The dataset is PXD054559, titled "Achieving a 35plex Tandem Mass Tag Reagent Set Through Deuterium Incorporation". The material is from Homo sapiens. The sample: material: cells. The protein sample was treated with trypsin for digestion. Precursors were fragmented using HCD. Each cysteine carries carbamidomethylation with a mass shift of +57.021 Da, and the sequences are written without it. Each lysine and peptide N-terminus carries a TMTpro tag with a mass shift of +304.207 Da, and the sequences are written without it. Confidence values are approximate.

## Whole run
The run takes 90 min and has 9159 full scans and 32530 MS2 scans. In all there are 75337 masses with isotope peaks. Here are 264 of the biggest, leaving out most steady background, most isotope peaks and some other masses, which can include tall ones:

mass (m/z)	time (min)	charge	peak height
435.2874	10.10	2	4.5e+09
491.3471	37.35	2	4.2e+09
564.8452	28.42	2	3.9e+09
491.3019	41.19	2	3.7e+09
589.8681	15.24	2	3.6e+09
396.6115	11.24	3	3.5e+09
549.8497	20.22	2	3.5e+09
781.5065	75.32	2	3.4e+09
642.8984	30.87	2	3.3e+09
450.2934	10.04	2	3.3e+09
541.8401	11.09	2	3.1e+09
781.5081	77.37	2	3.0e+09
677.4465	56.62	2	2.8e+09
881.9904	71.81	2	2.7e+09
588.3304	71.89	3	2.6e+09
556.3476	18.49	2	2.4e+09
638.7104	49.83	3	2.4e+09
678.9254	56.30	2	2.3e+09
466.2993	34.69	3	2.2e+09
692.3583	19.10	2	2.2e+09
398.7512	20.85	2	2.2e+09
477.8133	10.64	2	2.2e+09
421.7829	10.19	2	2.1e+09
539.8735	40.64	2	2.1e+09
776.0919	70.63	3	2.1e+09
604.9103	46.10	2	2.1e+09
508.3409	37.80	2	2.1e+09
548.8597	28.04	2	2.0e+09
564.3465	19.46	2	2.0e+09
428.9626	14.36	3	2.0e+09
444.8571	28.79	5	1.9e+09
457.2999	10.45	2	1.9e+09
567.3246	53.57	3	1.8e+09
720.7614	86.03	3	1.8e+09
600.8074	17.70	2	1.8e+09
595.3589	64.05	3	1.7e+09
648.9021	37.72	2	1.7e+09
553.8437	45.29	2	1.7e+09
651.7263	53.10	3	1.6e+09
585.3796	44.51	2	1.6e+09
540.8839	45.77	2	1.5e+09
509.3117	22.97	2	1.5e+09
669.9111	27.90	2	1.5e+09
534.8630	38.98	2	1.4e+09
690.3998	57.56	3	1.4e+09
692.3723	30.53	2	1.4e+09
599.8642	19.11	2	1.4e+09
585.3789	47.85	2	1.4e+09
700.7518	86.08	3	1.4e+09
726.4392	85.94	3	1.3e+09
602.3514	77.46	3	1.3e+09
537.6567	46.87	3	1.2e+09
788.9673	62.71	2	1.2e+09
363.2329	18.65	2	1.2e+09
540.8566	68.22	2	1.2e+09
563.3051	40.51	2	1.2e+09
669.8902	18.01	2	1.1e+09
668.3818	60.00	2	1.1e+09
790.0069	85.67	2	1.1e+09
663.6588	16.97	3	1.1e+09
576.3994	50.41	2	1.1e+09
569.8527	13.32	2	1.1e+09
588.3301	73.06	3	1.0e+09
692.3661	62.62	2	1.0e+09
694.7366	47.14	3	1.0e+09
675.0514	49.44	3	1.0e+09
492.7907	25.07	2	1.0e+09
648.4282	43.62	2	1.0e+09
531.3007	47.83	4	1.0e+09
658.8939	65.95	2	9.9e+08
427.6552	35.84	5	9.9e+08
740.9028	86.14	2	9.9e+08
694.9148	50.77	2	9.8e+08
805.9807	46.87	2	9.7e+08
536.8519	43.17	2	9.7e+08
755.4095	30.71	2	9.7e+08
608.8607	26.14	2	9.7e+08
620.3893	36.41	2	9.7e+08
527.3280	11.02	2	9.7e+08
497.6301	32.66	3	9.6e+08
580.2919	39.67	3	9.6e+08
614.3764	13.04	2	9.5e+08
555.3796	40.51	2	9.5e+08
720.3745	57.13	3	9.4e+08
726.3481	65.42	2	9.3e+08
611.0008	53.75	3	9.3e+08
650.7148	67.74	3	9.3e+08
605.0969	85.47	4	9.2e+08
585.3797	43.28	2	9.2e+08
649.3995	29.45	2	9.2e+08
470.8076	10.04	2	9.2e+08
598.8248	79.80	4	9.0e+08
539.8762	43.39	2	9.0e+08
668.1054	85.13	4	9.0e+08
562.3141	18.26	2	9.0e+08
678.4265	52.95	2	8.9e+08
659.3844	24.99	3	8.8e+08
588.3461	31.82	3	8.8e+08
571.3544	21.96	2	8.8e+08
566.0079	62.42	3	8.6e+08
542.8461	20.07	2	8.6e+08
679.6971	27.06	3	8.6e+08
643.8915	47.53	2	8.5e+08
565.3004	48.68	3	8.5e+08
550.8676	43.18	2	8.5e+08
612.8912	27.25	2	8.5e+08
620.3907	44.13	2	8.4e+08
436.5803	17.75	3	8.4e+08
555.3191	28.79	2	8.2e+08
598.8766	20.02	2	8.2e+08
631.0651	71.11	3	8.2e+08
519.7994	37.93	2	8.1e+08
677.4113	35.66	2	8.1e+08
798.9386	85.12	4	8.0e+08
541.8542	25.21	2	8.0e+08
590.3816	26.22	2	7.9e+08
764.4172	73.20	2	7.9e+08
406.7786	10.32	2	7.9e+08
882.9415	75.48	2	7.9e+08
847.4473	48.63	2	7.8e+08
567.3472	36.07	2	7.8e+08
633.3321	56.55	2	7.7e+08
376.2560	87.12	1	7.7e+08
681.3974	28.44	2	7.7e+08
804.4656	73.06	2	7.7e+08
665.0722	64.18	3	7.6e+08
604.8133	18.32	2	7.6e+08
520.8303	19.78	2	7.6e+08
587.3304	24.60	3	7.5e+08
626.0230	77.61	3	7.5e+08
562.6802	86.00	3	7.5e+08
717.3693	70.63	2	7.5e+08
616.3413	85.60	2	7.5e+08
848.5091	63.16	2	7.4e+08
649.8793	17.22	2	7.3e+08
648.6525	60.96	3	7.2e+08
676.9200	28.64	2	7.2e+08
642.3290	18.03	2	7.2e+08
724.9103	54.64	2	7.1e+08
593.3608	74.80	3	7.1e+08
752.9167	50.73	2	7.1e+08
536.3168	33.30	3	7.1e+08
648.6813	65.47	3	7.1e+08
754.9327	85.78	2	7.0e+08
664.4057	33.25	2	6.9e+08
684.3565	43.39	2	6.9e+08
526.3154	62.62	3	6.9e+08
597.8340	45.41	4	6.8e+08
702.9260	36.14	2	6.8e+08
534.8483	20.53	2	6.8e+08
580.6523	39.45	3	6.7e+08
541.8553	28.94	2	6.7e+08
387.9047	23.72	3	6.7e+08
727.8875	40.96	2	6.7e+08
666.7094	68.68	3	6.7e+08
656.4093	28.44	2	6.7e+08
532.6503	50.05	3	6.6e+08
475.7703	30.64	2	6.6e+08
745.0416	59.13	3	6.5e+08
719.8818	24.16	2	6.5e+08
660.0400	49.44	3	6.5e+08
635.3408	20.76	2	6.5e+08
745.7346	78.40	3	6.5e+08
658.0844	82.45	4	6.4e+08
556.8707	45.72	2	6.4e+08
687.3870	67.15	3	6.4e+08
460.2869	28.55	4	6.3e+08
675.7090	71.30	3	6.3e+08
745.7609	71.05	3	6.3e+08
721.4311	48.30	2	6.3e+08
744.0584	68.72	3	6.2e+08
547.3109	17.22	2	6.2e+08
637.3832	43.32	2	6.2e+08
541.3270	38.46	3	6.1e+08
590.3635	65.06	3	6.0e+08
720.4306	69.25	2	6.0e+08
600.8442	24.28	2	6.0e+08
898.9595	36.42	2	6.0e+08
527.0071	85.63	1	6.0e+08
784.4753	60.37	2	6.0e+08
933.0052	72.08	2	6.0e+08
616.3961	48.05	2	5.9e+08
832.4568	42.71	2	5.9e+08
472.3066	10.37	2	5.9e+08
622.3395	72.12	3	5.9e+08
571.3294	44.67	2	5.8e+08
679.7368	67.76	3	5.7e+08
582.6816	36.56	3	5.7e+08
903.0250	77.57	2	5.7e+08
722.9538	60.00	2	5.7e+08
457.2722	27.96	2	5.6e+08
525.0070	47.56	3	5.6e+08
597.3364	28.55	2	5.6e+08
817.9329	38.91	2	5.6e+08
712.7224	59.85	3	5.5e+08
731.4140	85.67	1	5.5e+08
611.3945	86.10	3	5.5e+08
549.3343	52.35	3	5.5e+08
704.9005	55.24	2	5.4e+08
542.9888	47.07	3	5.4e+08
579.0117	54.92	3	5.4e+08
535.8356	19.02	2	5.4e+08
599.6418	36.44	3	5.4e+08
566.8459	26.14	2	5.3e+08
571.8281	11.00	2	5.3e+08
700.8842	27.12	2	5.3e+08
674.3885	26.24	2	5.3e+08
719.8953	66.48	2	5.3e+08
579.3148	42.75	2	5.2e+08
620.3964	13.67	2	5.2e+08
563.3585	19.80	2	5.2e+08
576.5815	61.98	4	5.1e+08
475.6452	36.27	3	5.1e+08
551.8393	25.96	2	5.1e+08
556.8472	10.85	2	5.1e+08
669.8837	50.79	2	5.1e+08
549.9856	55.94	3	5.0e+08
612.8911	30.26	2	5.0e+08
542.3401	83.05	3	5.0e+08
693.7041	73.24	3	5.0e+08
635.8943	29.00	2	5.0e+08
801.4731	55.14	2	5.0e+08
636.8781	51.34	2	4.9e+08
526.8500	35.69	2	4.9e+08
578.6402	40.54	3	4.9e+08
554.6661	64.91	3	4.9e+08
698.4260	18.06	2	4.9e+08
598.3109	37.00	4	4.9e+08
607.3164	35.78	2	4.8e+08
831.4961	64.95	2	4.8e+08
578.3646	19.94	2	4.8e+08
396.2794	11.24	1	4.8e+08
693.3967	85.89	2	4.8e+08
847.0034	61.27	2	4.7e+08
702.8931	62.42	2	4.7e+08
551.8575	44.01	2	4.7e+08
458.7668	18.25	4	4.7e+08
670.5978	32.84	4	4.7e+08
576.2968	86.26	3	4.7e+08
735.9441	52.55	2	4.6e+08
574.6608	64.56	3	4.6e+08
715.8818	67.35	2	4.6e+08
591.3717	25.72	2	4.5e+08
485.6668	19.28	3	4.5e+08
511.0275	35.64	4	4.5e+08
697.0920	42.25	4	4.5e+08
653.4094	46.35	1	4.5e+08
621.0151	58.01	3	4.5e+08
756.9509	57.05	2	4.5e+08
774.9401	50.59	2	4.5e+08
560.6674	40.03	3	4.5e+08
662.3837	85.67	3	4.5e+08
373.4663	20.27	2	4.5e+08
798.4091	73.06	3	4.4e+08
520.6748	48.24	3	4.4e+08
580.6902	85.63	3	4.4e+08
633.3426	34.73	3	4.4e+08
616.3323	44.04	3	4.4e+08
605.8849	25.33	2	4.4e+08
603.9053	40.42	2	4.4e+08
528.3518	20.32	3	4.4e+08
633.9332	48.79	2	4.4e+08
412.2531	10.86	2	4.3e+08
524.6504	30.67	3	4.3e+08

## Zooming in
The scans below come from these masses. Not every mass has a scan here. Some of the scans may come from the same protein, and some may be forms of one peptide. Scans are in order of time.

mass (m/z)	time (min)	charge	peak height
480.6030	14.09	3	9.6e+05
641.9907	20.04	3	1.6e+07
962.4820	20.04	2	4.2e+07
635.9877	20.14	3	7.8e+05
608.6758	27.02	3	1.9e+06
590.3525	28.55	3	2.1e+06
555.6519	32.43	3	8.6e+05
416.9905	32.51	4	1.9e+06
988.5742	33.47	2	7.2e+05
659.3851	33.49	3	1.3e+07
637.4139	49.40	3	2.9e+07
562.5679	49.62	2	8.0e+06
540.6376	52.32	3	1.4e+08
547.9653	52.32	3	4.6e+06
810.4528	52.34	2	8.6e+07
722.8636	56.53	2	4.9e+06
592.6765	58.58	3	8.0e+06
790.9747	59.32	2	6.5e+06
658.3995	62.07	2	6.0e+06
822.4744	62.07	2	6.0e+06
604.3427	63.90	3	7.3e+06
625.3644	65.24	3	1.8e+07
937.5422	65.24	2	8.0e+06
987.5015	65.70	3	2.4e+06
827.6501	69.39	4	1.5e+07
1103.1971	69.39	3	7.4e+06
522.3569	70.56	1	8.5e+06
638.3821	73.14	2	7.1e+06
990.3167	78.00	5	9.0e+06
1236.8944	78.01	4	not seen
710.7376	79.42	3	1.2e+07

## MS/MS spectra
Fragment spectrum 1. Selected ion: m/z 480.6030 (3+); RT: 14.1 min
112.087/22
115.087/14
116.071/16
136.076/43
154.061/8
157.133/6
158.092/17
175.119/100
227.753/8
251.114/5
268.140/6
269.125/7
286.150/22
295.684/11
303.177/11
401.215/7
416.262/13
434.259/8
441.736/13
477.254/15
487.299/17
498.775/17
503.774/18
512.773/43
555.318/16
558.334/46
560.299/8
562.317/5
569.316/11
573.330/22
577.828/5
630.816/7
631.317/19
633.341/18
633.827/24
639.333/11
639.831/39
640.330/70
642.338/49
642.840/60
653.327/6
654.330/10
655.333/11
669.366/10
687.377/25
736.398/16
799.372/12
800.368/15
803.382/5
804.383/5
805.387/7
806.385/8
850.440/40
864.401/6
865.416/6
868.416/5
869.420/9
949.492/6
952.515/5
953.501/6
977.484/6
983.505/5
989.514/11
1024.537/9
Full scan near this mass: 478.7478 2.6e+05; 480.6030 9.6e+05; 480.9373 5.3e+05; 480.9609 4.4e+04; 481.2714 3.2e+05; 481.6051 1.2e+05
Marked peaks: 175.119 y1 +R, 303.177 y2 +Q, 416.262 y3 +I, 487.299 y4 +A, 558.334 y5 +A, 687.377 y6 +E, 850.440 y7 +Y, 503.774 y8^2+ +R, 434.259 b1 +E, 295.684 b2^2+ +R, 441.736 b4^2+ +YE, 953.501 b5 +A, 477.254 b5^2+, 1024.537 b6 +A, 512.773 b6^2+, 569.316 b7^2+ +I, 633.341 b8^2+ +Q, 158.092 y1-NH3, 286.150 y2-NH3, 669.366 y6-H2O, 989.514 y8-NH3, 573.330 b2-NH3, 736.398 b3-NH3, 112.087 R-NH3 immonium, 136.076 Y immonium
Top hit: ERYEAAIQR [firm, 99%]

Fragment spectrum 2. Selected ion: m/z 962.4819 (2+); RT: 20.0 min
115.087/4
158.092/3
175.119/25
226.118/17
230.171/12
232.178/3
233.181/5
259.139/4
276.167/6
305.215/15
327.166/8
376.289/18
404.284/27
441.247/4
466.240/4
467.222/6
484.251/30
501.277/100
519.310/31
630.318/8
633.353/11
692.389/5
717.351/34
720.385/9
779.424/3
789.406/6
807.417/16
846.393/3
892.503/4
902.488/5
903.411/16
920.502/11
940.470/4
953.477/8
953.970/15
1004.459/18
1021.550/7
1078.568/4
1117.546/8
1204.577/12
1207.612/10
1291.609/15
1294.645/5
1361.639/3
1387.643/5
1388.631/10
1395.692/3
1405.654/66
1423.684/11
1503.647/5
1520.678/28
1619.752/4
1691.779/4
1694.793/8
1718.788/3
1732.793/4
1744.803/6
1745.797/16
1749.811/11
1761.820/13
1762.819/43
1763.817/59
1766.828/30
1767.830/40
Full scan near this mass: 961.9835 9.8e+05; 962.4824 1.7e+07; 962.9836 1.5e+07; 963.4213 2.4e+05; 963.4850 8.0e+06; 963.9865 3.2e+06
Marked peaks: 175.119 y1 +R, 276.167 y2 +T, 501.277 y4 +PQ, 630.318 y5 +E, 717.351 y6 +S, 846.393 y7 +E, 903.411 y8 +G, 1004.459 y9 +T, 1117.546 y10 +L, 1204.577 y11 +S, 1291.609 y12 +S, 1405.654 y13 +N, 1520.678 y14 +D, 404.284 b1 +V, 519.310 b2 +D, 633.353 b3 +N, 720.385 b4 +S, 807.417 b5 +S, 920.502 b6 +L, 1021.550 b7 +T, 1078.568 b8 +G, 1207.612 b9 +E, 1294.645 b10 +S, 1423.684 b11 +E, 158.092 y1-NH3, 259.139 y2-NH3, 484.251 y4-NH3, 1387.643 y13-H2O, 1388.631 y13-NH3, 1503.647 y14-NH3, 789.406 b5-H2O, 902.488 b6-H2O, 376.289 a1, 692.389 a4, 779.424 a5, 892.503 a6, 1395.692 a11, 953.477 parent-H2O^2+, 953.970 parent-NH3^2+, 226.118 int PQ, 327.166 int PQT, 305.215 tag ion
Top hit: VDNSSLTGESEPQTR [firm, 99%]

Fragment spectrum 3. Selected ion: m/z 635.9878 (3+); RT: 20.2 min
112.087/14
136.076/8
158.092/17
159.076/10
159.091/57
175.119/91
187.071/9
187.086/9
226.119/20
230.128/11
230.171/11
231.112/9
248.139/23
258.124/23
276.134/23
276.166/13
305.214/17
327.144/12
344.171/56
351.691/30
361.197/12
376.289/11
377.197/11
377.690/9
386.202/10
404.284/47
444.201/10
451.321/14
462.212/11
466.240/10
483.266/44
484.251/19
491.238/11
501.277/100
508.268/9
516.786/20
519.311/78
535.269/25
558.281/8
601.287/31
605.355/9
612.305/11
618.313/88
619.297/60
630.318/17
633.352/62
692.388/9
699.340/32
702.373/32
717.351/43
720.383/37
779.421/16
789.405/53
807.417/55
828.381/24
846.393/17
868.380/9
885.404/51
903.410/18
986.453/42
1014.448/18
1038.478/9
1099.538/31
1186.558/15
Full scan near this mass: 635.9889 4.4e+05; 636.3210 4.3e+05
Marked peaks: 175.119 y1 +R, 276.166 y2 +T, 501.277 y4 +PQ, 630.318 y5 +E, 717.351 y6 +S, 846.393 y7 +E, 903.410 y8 +G, 986.453 y9 +T(-h2o), 1099.538 y10 +L, 1186.558 y11 +S, 404.284 b1 +V, 519.311 b2 +D, 633.352 b3 +N, 720.383 b4 +S, 807.417 b5 +S, 158.092 y1-NH3, 483.266 y4-H2O, 484.251 y4-NH3, 612.305 y5-H2O, 699.340 y6-H2O, 828.381 y7-H2O, 885.404 y8-H2O, 702.373 b4-H2O, 789.405 b5-H2O, 376.289 a1, 605.355 a3, 692.388 a4, 779.421 a5, 159.076 int GE-CO, 187.071 int GE, 226.119 int PQ, 112.087 R-NH3 immonium, 305.214 tag ion
Top hit: VDNSSLT(-h2o)GESEPQTR [speculative, 35%] / VDNSSLTGE(-h2o)SEPQTR [speculative, 35%] / VDNSSLTGES(-h2o)EPQTR [speculative, 10%]

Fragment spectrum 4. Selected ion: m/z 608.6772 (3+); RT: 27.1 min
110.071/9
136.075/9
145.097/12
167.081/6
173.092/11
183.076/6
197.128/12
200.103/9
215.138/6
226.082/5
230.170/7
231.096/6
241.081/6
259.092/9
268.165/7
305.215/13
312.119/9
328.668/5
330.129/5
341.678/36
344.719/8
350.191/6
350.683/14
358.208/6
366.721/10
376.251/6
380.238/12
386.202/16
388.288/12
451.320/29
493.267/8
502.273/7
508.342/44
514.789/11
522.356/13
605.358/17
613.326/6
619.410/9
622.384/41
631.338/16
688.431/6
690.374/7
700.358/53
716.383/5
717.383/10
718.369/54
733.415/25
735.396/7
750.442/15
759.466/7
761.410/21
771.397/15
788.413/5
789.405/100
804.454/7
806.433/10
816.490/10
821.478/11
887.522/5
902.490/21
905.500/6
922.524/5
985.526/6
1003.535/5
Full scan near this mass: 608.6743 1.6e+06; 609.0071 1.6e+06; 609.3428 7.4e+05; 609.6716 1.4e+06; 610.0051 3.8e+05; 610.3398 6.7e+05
Marked peaks: nothing assigned
Top hit: no peptide assigned

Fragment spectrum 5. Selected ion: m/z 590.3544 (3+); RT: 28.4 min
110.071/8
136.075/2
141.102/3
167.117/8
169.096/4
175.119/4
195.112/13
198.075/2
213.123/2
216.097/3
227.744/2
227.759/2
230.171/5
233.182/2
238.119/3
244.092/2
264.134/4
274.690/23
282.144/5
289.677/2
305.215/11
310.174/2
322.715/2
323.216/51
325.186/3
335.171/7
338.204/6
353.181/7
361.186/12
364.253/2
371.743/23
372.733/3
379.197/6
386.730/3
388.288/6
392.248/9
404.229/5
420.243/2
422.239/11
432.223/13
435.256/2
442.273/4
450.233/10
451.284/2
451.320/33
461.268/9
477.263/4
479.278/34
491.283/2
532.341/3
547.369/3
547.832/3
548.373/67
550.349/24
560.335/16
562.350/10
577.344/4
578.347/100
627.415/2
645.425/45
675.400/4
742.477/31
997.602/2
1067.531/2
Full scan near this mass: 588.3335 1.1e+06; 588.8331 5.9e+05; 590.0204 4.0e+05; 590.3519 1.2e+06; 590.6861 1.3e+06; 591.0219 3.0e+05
Marked peaks: 451.320 y1 +K, 548.373 y2 +P, 274.690 y2^2+, 645.425 y3 +P, 323.216 y3^2+, 742.477 y4 +P, 371.743 y4^2+, 997.602 y7 +PSA, 547.832 y8^2+ +P, 392.248 b1 +S, 479.278 b2 +S, 578.347 b3 +V, 675.400 b4 +P, 627.415 y3-H2O, 461.268 b2-H2O, 560.335 b3-H2O, 364.253 a1, 451.284 a2, 550.349 a3, 141.102 int AP-CO, 167.117 int PP-CO, 169.096 int AP, 195.112 int PP, 264.134 int PPS-H2O, 282.144 int PPS, 353.181 int PPSA, 379.197 int PPPS, 450.233 int PPPSA, 305.215 tag ion
Top hit: SSVPPPSAPPPK [firm, 99%]

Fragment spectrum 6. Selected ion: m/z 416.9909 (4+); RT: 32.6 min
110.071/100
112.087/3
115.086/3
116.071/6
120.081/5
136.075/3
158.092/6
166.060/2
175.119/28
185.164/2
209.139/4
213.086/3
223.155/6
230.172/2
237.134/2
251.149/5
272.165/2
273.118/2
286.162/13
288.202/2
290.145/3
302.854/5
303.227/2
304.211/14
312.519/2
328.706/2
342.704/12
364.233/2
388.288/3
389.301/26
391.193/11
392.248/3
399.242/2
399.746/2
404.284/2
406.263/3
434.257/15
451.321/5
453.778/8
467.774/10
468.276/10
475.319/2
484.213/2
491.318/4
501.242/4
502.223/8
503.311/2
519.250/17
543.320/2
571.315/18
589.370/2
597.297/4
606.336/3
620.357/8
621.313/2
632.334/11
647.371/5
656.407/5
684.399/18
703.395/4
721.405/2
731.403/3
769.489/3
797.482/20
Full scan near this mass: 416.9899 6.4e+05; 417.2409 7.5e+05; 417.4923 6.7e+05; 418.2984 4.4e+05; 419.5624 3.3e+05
Marked peaks: 175.119 y1 +R, 290.145 y2 +D, 391.193 y3 +T, 519.250 y4 +Q, 632.334 y5 +L, 731.403 y6 +V, 434.257 b1 +E, 571.315 b2 +H, 286.162 b2^2+, 684.399 b3 +L, 342.704 b3^2+, 797.482 b4 +I, 399.242 b4^2+, 467.774 b5^2+ +H, 158.092 y1-NH3, 273.118 y2-NH3, 501.242 y4-H2O, 502.223 y4-NH3, 406.263 a1, 543.320 a2, 656.407 a3, 769.489 a4, 209.139 int HV-CO, 223.155 int HL-CO, 237.134 int HV, 251.149 int HL, 364.233 int HLI, 110.071 H immonium, 112.087 R-NH3 immonium, 468.276 b5^2+ isotope
Top hit: EHLIHVLQTDR [firm, 99%]

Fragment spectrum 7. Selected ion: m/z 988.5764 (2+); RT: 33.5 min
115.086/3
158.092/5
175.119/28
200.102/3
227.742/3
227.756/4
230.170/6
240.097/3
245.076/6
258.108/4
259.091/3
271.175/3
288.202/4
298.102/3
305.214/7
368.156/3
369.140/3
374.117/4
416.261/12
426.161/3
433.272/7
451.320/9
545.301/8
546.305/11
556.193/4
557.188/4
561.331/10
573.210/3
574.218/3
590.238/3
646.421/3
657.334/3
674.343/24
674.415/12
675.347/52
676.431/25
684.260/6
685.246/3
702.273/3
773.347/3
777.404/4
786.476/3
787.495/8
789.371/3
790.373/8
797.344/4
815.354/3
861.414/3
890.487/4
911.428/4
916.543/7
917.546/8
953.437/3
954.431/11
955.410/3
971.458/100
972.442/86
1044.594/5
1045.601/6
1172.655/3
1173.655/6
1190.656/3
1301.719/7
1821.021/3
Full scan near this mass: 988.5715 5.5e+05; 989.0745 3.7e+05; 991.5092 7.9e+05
Marked peaks: 451.320 y1 +K, 676.431 y3 +PQ, 433.272 b1 +Q, 561.331 b2 +Q, 674.415 b3 +L, 787.495 b4 +L, 916.543 b5 +E, 1044.594 b6 +Q, 1172.655 b7 +Q, 786.476 y4-H2O, 646.421 a3, 305.214 tag ion, 917.546 b5 isotope, 1045.601 b6 isotope
Top hit: QQLLEQQQPQK [firm, 99%]

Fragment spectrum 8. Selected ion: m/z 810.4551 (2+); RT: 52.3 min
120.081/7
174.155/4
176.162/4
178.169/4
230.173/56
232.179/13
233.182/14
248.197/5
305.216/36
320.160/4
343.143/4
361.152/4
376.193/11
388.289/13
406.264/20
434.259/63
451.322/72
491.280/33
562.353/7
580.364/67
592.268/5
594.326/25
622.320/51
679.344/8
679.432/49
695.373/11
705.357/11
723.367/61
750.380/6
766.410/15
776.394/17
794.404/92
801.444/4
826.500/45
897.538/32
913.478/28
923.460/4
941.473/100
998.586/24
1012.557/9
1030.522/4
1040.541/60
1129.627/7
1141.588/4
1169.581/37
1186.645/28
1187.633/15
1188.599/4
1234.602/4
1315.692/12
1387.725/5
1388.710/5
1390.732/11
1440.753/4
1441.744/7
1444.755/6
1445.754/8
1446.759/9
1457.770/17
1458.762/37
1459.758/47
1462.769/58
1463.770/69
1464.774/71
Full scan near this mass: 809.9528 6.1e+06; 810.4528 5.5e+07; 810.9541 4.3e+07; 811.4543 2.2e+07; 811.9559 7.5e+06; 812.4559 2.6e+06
Marked peaks: 451.322 y1 +K, 580.364 y2 +E, 679.432 y3 +V, 826.500 y4 +F, 897.538 y5 +A, 998.586 y6 +T, 1129.627 y7 +M, 1186.645 y8 +G, 434.259 b1 +E, 491.280 b2 +G, 622.320 b3 +M, 723.367 b4 +T, 794.404 b5 +A, 941.473 b6 +F, 1040.541 b7 +V, 1169.581 b8 +E, 562.353 y2-H2O, 705.357 b4-H2O, 776.394 b5-H2O, 923.460 b6-H2O, 406.264 a1, 594.326 a3, 695.373 a4, 766.410 a5, 913.478 a6, 1141.588 a8, 801.444 parent-H2O^2+, 320.160 int TAF, 361.152 int GMTA, 120.081 F immonium, 305.216 tag ion
Top hit: EGMTAFVEK [firm, 99%]

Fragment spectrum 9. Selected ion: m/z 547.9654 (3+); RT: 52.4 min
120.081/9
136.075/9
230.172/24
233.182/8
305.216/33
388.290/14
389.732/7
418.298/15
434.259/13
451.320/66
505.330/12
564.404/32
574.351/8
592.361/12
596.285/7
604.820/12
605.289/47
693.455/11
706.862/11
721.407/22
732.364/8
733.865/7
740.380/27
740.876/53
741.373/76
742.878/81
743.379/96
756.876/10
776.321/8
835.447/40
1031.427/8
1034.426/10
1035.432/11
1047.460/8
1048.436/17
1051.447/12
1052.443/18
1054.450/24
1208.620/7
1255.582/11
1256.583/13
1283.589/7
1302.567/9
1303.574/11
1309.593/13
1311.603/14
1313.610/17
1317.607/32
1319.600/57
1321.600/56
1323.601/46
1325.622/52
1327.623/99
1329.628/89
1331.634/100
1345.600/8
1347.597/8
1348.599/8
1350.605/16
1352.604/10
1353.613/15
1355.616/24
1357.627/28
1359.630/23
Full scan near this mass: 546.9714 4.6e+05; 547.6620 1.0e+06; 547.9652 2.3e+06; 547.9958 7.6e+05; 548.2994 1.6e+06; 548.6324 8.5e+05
Marked peaks: nothing assigned
Top hit: no peptide assigned

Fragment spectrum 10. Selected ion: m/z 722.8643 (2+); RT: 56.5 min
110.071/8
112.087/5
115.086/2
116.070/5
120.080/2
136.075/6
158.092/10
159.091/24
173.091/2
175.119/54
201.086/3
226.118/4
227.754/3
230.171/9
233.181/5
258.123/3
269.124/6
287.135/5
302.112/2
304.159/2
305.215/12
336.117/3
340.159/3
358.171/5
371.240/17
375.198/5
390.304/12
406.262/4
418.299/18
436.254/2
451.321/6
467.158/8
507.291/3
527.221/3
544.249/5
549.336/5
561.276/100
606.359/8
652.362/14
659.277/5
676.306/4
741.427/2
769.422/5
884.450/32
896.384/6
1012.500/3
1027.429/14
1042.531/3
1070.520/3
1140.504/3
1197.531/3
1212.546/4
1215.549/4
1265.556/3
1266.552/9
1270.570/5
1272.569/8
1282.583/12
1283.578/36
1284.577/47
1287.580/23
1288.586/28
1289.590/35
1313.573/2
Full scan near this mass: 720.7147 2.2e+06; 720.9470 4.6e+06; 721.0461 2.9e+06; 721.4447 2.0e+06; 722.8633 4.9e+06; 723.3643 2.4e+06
Marked peaks: 175.119 y1 +R, 304.159 y2 +E, 375.198 y3 +A, 561.276 y4 +W, 676.306 y5 +D, 896.384 y7 +GY, 1027.429 y8 +M, 418.299 b1 +I, 549.336 b2 +M, 606.359 b3 +G, 769.422 b4 +Y, 884.450 b5 +D, 1070.520 b6 +W, 158.092 y1-NH3, 287.135 y2-NH3, 358.171 y3-NH3, 544.249 y4-NH3, 659.277 y5-NH3, 390.304 a1, 741.427 a4, 1042.531 a6, 173.091 int AE-CO, 201.086 int AE, 258.123 int WA, 302.112 int DW, 336.117 int GYD, 467.158 int MGYD, 112.087 R-NH3 immonium, 136.075 Y immonium, 159.091 W immonium, 305.215 tag ion
Top hit: IMGYDWAER [firm, 99%]

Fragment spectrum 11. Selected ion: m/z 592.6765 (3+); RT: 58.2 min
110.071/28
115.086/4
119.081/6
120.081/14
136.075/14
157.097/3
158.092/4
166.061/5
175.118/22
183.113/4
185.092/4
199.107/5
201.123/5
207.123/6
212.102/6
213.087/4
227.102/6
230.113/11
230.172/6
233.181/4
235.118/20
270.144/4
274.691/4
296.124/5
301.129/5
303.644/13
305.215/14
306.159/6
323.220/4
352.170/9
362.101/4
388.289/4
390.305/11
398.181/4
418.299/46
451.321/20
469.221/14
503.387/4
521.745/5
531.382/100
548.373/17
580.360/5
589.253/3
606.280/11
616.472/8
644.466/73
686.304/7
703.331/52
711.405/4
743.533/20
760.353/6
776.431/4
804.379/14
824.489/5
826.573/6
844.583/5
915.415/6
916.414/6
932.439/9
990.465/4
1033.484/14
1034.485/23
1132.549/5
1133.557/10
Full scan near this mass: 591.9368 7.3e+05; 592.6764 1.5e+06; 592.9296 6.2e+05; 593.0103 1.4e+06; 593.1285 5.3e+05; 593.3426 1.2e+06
Marked peaks: 175.118 y1 +R, 306.159 y2 +M, 469.221 y3 +Y, 606.280 y4 +H, 303.644 y4^2+, 703.331 y5 +P, 352.170 y5^2+, 804.379 y6 +T, 932.439 y7 +Q, 1033.484 y8 +T, 1132.549 y9 +V, 418.299 b1 +I, 531.382 b2 +L, 644.466 b3 +I, 743.533 b4 +V, 844.583 b5 +T, 158.092 y1-NH3, 589.253 y4-NH3, 686.304 y5-NH3, 915.415 y7-NH3, 826.573 b5-H2O, 390.305 a1, 503.387 a2, 616.472 a3, 183.113 int VT-H2O, 199.107 int TP, 201.123 int VT, 207.123 int PH-CO, 212.102 int TQ-H2O, 230.113 int TQ, 235.118 int PH, 301.129 int HY, 398.181 int PHY, 110.071 H immonium, 136.075 Y immonium, 305.215 tag ion, 916.414 y7-NH3 isotope
Top hit: ILIVTQTPHYMR [firm, 99%]

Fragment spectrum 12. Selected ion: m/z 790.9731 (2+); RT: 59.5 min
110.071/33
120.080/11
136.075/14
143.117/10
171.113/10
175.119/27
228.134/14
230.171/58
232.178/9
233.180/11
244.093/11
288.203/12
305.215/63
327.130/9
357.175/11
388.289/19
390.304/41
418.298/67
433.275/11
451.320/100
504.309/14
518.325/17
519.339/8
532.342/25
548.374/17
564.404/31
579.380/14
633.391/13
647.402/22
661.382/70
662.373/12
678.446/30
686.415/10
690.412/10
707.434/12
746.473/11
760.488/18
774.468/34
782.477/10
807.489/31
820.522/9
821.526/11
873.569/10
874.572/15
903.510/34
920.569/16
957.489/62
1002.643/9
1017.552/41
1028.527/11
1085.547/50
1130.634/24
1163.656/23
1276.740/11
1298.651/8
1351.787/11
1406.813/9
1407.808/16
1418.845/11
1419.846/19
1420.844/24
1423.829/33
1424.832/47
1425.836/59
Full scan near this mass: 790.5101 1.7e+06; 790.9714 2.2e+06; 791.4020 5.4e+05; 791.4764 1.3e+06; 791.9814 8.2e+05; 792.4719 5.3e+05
Marked peaks: 451.320 y1 +K, 564.404 y2 +L, 678.446 y3 +N, 807.489 y4 +E, 920.569 y5 +I, 1163.656 y7 +NE, 418.298 b1 +I, 532.342 b2 +N, 661.382 b3 +E, 774.468 b4 +I, 903.510 b5 +E, 1017.552 b6 +N, 1130.634 b7 +L, 390.304 a1, 633.391 a3, 746.473 a4, 357.175 int NEI, 305.215 tag ion
Top hit: INEIENLK [good, 90%]

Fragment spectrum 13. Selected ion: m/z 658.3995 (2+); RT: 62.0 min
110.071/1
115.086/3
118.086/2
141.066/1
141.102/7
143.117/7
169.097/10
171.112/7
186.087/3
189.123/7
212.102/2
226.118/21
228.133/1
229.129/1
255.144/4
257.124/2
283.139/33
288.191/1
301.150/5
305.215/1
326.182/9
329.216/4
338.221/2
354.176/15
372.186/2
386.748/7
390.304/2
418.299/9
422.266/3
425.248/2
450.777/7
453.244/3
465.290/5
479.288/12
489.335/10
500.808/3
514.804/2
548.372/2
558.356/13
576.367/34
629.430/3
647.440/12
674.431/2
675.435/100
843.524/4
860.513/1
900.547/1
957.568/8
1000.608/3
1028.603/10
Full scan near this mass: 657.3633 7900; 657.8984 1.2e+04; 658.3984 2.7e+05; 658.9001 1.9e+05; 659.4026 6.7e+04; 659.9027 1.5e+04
Marked peaks: 118.086 y1 +V, 189.123 y2 +A, 288.191 y3 +V, 418.299 b1 +L, 489.335 b2 +A, 576.367 b3 +S, 675.435 b4 +V, 843.524 b6 +PA, 900.547 b7 +G, 957.568 b8 +G, 1028.603 b9 +A, 171.112 y2-H2O, 558.356 b3-H2O, 390.304 a1, 548.372 a3, 647.440 a4, 1000.608 a9, 141.102 int PA-CO, 169.097 int PA, 186.087 int AGG, 226.118 int PAG, 228.133 int GAV, 257.124 int AGGA, 283.139 int PAGG, 354.176 int PAGGA, 453.244 int PAGGAV, 305.215 tag ion
Top hit: LASVPAGGAVAV [firm, 99%]

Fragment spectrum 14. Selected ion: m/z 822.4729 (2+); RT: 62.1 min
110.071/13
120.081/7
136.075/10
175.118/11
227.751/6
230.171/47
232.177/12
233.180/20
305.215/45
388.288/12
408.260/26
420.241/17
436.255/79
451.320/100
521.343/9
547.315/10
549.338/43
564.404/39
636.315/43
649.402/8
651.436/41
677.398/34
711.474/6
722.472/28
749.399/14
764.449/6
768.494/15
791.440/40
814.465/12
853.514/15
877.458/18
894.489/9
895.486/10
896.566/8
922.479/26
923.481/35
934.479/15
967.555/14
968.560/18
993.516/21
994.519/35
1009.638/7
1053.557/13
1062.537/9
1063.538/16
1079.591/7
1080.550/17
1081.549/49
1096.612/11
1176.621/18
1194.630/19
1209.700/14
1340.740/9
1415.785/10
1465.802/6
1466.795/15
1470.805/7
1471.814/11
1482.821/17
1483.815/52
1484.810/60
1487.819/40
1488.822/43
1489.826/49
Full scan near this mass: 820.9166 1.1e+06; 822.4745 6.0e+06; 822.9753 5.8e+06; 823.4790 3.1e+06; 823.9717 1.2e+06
Marked peaks: 451.320 y1 +K, 564.404 y2 +I, 651.436 y3 +S, 722.472 y4 +A, 853.514 y5 +M, 967.555 y6 +N, 436.255 b1 +M, 549.338 b2 +L, 677.398 b3 +Q, 791.440 b4 +N, 922.479 b5 +M, 993.516 b6 +A, 1080.550 b7 +S, 1062.537 b7-H2O, 408.260 a1, 521.343 a2, 649.402 a3, 894.489 a5, 305.215 tag ion, 895.486 a5 isotope
Top hit: MLQNMASIK [firm, 99%]

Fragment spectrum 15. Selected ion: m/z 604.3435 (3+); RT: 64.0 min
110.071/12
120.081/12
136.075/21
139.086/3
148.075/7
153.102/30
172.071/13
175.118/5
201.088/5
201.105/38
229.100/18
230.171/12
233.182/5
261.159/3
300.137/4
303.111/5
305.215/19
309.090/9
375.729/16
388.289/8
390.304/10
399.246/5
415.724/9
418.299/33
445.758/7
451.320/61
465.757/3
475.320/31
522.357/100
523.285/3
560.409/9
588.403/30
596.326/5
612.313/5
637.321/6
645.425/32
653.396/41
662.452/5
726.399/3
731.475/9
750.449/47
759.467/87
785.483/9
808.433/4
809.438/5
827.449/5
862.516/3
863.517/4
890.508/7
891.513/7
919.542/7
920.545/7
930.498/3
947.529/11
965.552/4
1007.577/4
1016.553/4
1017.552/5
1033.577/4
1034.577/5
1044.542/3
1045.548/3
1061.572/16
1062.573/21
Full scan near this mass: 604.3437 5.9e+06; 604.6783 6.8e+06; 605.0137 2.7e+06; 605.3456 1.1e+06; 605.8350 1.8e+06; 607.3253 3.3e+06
Marked peaks: 451.320 y1 +K, 522.357 y2 +A, 653.396 y3 +M, 750.449 y4 +P, 375.729 y4^2+, 612.313 y9^2+, 418.299 b1 +I, 475.320 b2 +G, 588.403 b3 +L, 645.425 b4 +G, 759.467 b5 +N, 890.508 b6 +M, 947.529 b7 +G, 1061.572 b8 +N, 930.498 b7-NH3, 1044.542 b8-NH3, 390.304 a1, 560.409 a3, 731.475 a5, 862.516 a6, 1033.577 a8, 172.071 int GN, 201.105 int PM-CO, 229.100 int PM, 300.137 int PMA, 303.111 int GNM, 305.215 tag ion, 891.513 b6 isotope, 1045.548 b8-NH3 isotope, 1062.573 b8 isotope
Top hit: IGLGNMGNPMAK [firm, 99%]

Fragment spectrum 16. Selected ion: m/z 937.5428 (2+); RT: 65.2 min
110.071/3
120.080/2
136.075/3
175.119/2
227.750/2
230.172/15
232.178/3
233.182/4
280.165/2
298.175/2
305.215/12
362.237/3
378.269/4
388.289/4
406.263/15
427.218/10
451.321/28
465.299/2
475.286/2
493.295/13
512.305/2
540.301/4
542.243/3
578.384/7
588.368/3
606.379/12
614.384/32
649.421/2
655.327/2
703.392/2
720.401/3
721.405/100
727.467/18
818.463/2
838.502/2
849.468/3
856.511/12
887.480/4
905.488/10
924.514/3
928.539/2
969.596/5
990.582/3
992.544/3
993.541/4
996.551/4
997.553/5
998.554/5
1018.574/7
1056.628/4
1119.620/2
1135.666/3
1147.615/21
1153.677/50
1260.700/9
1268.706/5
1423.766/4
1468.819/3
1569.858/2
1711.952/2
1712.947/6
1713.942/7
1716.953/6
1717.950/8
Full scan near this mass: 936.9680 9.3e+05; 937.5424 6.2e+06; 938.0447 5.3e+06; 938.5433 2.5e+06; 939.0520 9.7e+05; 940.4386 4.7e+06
Marked peaks: 451.321 y1 +K, 614.384 y2 +Y, 727.467 y3 +I, 856.511 y4 +E, 969.596 y5 +L, 1056.628 y6 +S, 1153.677 y7 +P, 1268.706 y8 +D, 1468.819 y10 +SL, 406.263 b1 +T, 493.295 b2 +S, 606.379 b3 +L, 721.405 b4 +D, 818.463 b5 +P, 905.488 b6 +S, 1018.574 b7 +L, 1147.615 b8 +E, 1260.700 b9 +I, 1423.766 b10 +Y, 838.502 y4-H2O, 1135.666 y7-H2O, 475.286 b2-H2O, 588.368 b3-H2O, 703.392 b4-H2O, 887.480 b6-H2O, 378.269 a1, 465.299 a2, 578.384 a3, 990.582 a7, 1119.620 a8, 928.539 parent-H2O^2+, 280.165 int PSL-H2O, 298.175 int PSL, 427.218 int PSLE, 540.301 int PSLEI, 136.075 Y immonium, 305.215 tag ion
Top hit: TSLDPSLEIYK [firm, 99%]

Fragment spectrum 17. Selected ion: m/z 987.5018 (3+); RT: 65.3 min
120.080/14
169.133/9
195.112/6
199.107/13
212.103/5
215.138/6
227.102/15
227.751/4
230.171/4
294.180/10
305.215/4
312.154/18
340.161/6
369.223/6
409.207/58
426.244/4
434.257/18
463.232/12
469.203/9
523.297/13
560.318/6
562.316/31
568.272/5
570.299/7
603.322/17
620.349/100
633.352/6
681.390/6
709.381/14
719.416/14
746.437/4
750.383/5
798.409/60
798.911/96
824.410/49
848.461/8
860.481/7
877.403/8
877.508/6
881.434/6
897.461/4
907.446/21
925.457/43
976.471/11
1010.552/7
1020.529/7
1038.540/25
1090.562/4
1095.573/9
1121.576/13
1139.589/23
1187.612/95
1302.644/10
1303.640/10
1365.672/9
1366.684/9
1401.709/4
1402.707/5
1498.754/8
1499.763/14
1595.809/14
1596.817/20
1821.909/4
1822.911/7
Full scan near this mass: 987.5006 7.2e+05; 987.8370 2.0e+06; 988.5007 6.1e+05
Marked peaks: 369.223 y3 +PPR, 426.244 y4 +G, 523.297 y5 +P, 620.349 y6 +P, 719.416 y7 +V, 848.461 y8 +E, 1090.562 y10 +NQ, 1187.612 y11 +P, 1302.644 y12 +D, 1401.709 y13 +V, 1498.754 y14 +P, 1595.809 y15 +P, 798.409 y15^2+, 1821.909 y17 +PE, 434.257 b1 +E, 562.316 b2 +Q, 709.381 b3 +F, 824.410 b4 +D, 925.457 b5 +T, 1038.540 b6 +L, 1139.589 b7 +T, 1365.672 b9 +PE, 603.322 y6-NH3, 907.446 b5-H2O, 1020.529 b6-H2O, 1121.576 b7-H2O, 681.390 a3, 897.461 a5, 195.112 int PP, 199.107 int TP, 212.103 int PN, 215.138 int TL, 227.102 int PE, 294.180 int PPV, 312.154 int PVD, 340.161 int PNQ, 409.207 int PPVD, 469.203 int PNQE, 568.272 int PNQEV, 120.080 F immonium, 305.215 tag ion, 798.911 y15^2+ isotope, 1303.640 y12 isotope, 1366.684 b9 isotope, 1402.707 y13 isotope, 1499.763 y14 isotope, 1596.817 y15 isotope, 1822.911 y17 isotope
Top hit: EQFDTLTPEPPVDPNQEVPPGPPR [firm, 99%]

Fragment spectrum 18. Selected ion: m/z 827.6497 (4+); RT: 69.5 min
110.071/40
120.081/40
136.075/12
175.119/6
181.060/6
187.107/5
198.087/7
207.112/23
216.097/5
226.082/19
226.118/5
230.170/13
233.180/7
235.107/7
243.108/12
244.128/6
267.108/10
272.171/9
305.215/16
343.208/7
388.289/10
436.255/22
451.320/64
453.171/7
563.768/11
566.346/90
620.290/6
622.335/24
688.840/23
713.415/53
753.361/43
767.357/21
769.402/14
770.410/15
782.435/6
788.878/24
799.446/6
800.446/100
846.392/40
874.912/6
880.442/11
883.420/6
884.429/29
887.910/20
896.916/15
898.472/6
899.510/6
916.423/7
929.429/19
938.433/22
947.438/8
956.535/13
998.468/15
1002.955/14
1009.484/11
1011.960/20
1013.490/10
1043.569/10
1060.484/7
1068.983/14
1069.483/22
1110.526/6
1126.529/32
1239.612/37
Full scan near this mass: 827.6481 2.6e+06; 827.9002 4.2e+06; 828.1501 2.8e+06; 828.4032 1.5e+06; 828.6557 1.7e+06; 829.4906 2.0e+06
Marked peaks: 451.320 y1 +K, 566.346 y2 +D, 713.415 y3 +F, 800.446 y4 +S, 899.510 y5 +V, 956.535 y6 +G, 1043.569 y7 +S, 436.255 b1 +M, 622.335 b2 +W, 769.402 b3 +F, 884.429 b4 +D, 998.468 b5 +N, 1126.529 b6 +Q, 1239.612 b7 +I, 688.840 b8^2+ +H, 753.361 b9^2+ +E, 788.878 b10^2+ +A, 846.392 b11^2+ +D, 896.916 b12^2+ +T, 947.438 b13^2+ +T, 1011.960 b14^2+ +E, 1068.983 b15^2+ +N, 782.435 y4-H2O, 887.910 b12-H2O^2+, 938.433 b13-H2O^2+, 1002.955 b14-H2O^2+, 187.107 int VS, 198.087 int QS-H2O, 207.112 int SF-CO, 216.097 int QS, 226.118 int SGV-H2O, 235.107 int SF, 243.108 int NQ, 244.128 int SGV, 267.108 int HE, 453.171 int HEAD, 110.071 H immonium, 120.081 F immonium, 305.215 tag ion, 1069.483 b15^2+ isotope
Top hit: MWFDNQIHEADTTENQSGVSFDK [firm, 99%]

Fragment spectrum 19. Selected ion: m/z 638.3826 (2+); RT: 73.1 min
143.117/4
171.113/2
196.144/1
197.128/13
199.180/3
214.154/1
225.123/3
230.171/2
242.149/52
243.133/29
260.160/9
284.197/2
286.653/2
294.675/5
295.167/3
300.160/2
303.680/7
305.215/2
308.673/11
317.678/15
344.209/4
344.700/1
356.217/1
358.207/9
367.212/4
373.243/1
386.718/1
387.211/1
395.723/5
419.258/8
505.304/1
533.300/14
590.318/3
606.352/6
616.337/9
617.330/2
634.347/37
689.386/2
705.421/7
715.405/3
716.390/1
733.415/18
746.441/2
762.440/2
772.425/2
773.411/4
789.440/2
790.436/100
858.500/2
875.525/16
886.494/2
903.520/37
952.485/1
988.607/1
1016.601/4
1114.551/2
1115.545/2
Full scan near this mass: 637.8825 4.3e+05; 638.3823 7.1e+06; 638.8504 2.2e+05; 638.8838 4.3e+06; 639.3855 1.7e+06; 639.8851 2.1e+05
Marked peaks: 260.160 y2 +QL, 373.243 y3 +I, 419.258 b1 +N, 533.300 b2 +N, 634.347 b3 +T, 733.415 b4 +V, 790.436 b5 +G, 903.520 b6 +L, 1016.601 b7 +I, 242.149 y2-H2O, 243.133 y2-NH3, 356.217 y3-NH3, 616.337 b3-H2O, 715.405 b4-H2O, 716.390 b4-NH3, 772.425 b5-H2O, 773.411 b5-NH3, 886.494 b6-NH3, 505.304 a2, 606.352 a3, 705.421 a4, 762.440 a5, 875.525 a6, 988.607 a7, 143.117 int GL-CO, 171.113 int GL, 284.197 int GLI, 305.215 tag ion
Top hit: NNTVGLIQL [firm, 99%]

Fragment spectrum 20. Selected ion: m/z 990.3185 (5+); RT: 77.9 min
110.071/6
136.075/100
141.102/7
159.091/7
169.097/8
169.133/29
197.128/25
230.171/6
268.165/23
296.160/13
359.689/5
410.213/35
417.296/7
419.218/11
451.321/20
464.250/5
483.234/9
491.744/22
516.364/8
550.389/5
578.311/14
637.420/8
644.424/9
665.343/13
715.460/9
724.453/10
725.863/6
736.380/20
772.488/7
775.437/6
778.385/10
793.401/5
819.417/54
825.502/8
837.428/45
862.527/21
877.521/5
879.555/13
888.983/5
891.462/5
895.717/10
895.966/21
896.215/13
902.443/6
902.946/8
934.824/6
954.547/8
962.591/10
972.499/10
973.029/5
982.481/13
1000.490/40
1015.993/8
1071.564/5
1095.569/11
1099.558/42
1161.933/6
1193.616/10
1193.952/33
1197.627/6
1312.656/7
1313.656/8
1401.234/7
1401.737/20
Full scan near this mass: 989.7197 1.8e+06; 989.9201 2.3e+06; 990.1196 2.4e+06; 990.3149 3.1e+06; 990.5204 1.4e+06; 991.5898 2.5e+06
Marked peaks: 451.321 y1 +K, 550.389 y2 +V, 637.420 y3 +S, 724.453 y4 +S, 825.502 y5 +T, 954.547 y6 +E, 1197.627 y8 +QD, 1312.656 y9 +D, 902.443 y13^2+, 1401.234 y19^2+, 1193.616 y26^3+, 578.311 b3 +GSE, 665.343 b4 +S, 736.380 b5 +A, 837.428 b6 +T, 1000.490 b7 +Y, 1099.558 b8 +V, 819.417 b6-H2O, 982.481 b7-H2O, 972.499 a7, 1071.564 a8, 141.102 int AP-CO, 169.097 int AP, 169.133 int VP-CO, 197.128 int VP, 268.165 int PVA, 296.160 int PPT, 464.250 int PPTPA, 483.234 int PAWQ, 772.488 int PEIK, 110.071 H immonium, 136.075 Y immonium, 159.091 W immonium, 902.946 y13^2+ isotope, 1193.952 y26^3+ isotope, 1313.656 y9 isotope, 1401.737 y19^2+ isotope
Top hit: GSESATYVPVAPPTPAWQPEIKPEPAWHDQDETSSVK via the M+3 peak [good, 90%]

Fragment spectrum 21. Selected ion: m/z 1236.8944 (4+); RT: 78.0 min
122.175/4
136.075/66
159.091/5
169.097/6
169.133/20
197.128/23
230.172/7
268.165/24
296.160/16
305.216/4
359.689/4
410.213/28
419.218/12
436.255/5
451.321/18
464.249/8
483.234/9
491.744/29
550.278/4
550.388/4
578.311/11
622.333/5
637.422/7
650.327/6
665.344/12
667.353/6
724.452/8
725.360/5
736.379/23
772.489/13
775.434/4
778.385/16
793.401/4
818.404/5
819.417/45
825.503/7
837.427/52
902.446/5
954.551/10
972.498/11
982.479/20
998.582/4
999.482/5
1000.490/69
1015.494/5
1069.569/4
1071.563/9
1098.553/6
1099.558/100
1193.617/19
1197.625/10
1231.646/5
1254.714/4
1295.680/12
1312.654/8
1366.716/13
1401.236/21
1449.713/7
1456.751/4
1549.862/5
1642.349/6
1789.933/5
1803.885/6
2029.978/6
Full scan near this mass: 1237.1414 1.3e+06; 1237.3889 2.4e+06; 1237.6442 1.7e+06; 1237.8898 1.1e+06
Marked peaks: 451.321 y1 +K, 550.388 y2 +V, 637.422 y3 +S, 724.452 y4 +S, 825.503 y5 +T, 954.551 y6 +E, 1069.569 y7 +D, 1197.625 y8 +Q, 1312.654 y9 +D, 1449.713 y10 +H, 725.360 y10^2+, 818.404 y11^2+ +W, 1803.885 y13 +PA, 902.446 y13^2+, 2029.978 y15 +PE, 1015.494 y15^2+, 1231.646 y16^2+ +K, 1401.236 y19^2+ +PEI, 1642.349 y23^2+, 1789.933 y26^2+ +PPT, 1193.617 y26^3+, 578.311 b3 +GSE, 665.344 b4 +S, 736.379 b5 +A, 837.427 b6 +T, 1000.490 b7 +Y, 1099.558 b8 +V, 1295.680 b10 +PV, 1366.716 b11 +A, 1456.751 y20-NH3^2+, 819.417 b6-H2O, 982.479 b7-H2O, 972.498 a7, 1071.563 a8, 169.097 int AP, 169.133 int VP-CO, 197.128 int VP, 268.165 int PVA, 296.160 int PPT, 464.249 int PPTPA, 483.234 int PAWQ, 650.327 int PPTPAW, 772.489 int PEIK, 998.582 int PEIKPE, 136.075 Y immonium, 159.091 W immonium, 305.216 tag ion
Top hit: GSESATYVPVAPPTPAWQPEIKPEPAWHDQDETSSVK [firm, 99%]

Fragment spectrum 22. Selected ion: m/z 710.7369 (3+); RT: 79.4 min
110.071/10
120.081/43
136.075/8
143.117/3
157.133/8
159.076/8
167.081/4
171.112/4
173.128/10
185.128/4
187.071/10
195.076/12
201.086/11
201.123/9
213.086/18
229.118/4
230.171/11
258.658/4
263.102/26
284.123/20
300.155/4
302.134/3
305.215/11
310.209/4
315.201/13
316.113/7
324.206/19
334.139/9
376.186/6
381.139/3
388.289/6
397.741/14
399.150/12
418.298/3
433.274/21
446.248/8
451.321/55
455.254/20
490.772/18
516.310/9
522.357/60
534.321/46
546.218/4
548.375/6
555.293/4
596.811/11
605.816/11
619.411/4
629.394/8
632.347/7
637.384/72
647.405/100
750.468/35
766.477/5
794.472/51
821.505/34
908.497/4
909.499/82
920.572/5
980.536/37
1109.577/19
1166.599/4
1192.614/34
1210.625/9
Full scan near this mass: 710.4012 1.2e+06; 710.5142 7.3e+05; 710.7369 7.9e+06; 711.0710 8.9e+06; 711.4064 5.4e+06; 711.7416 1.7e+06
Marked peaks: 451.321 y1 +K, 522.357 y2 +A, 637.384 y3 +D, 750.468 y4 +L, 821.505 y5 +A, 920.572 y6 +V, 433.274 b1 +Q, 534.321 b2 +T, 647.405 b3 +L, 794.472 b4 +F, 909.499 b5 +D, 980.536 b6 +A, 1109.577 b7 +E, 1210.625 b8 +T, 516.310 b2-H2O, 629.394 b3-H2O, 1192.614 b8-H2O, 619.411 a3, 766.477 a4, 143.117 int VA-CO, 157.133 int AL-CO, 159.076 int DA-CO, 171.112 int VA, 173.128 int TV-CO, 185.128 int AL, 187.071 int DA, 201.086 int AE, 201.123 int TV, 229.118 int LD, 263.102 int FD, 284.123 int AET-H2O, 300.155 int ALD, 302.134 int AET, 316.113 int DAE, 334.139 int FDA, 376.186 int LFD, 120.081 F immonium, 305.215 tag ion
Top hit: QTLFDAETVALDAK [firm, 99%]

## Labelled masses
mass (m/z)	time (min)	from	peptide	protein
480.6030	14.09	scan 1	ERYEAAIQR	MAP7D1
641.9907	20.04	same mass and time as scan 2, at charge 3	VDNSSLTGESEPQTR	ATP1A1 (or a close relative)
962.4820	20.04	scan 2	VDNSSLTGESEPQTR	ATP1A1 (or a close relative)
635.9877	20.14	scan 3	VDNSSLT(-h2o)GESEPQTR (only a guess)	ATP1A1 (or a close relative), if the peptide is right
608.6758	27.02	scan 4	unknown	-
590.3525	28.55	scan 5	SSVPPPSAPPPK	NOLC1
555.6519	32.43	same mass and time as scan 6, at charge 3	EHLIHVLQTDR	USO1
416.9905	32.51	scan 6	EHLIHVLQTDR	USO1
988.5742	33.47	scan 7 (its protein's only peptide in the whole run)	QQLLEQQQPQK	SCAF8 (rests on one peptide)
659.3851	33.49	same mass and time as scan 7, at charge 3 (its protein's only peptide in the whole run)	QQLLEQQQPQK	SCAF8 (rests on one peptide)
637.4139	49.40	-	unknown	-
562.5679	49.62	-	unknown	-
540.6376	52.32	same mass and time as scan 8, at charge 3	EGMTAFVEK	ECHS1
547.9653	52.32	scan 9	unknown	-
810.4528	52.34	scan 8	EGMTAFVEK	ECHS1
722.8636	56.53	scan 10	IMGYDWAER	RARS2
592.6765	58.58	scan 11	ILIVTQTPHYMR	LARP1
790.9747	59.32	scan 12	INEIENLK	CENPE
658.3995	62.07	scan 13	LASVPAGGAVAV	RPLP2
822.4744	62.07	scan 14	MLQNMASIK	RARS2
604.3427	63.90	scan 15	IGLGNMGNPMAK	HIBADH
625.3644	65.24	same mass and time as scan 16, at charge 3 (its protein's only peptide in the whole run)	TSLDPSLEIYK	CCDC134 (rests on one peptide)
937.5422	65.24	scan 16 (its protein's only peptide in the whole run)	TSLDPSLEIYK	CCDC134 (rests on one peptide)
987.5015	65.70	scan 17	EQFDTLTPEPPVDPNQEVPPGPPR	LARP1
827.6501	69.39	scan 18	MWFDNQIHEADTTENQSGVSFDK	ATP1A1
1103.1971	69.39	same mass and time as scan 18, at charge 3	MWFDNQIHEADTTENQSGVSFDK	ATP1A1
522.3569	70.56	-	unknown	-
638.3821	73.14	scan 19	NNTVGLIQL	ECHS1
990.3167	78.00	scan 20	GSESATYVPVAPPTPAWQPEIKPEPAWHDQDETSSVK via the M+3 peak	LARP1
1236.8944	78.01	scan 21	GSESATYVPVAPPTPAWQPEIKPEPAWHDQDETSSVK	LARP1
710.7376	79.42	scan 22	QTLFDAETVALDAK	CENPE

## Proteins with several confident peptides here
- Scans 2 and 18: 2 peptides of Sodium/potassium-transporting ATPase subunit alpha-1 (ATP1A1, P05023). These scans cover residues 213-227 and 391-413 of its 1023 residues. 1 of the peptides could also come from a close relative. Scan 3 may belong here too.
- Scans 8 and 19: 2 peptides of Enoyl-CoA hydratase, mitochondrial (ECHS1, P30084). These scans cover residues 44-52 and 274-282 of its 290 residues.
- Scans 10 and 14: 2 peptides of Probable arginine--tRNA ligase, mitochondrial (RARS2, Q5T160). These scans cover residues 363-371 and 404-412 of its 578 residues.
- Scans 11, 17, 20 and 21: 3 peptides of La-related protein 1 (LARP1, Q6PKG0). These scans cover residues 290-326, 643-654 and 718-741 of its 1096 residues.
- Scans 12 and 22: 2 peptides of Centromere-associated protein E (CENPE, Q02224). These scans cover residues 625-638 and 1157-1164 of its 2701 residues.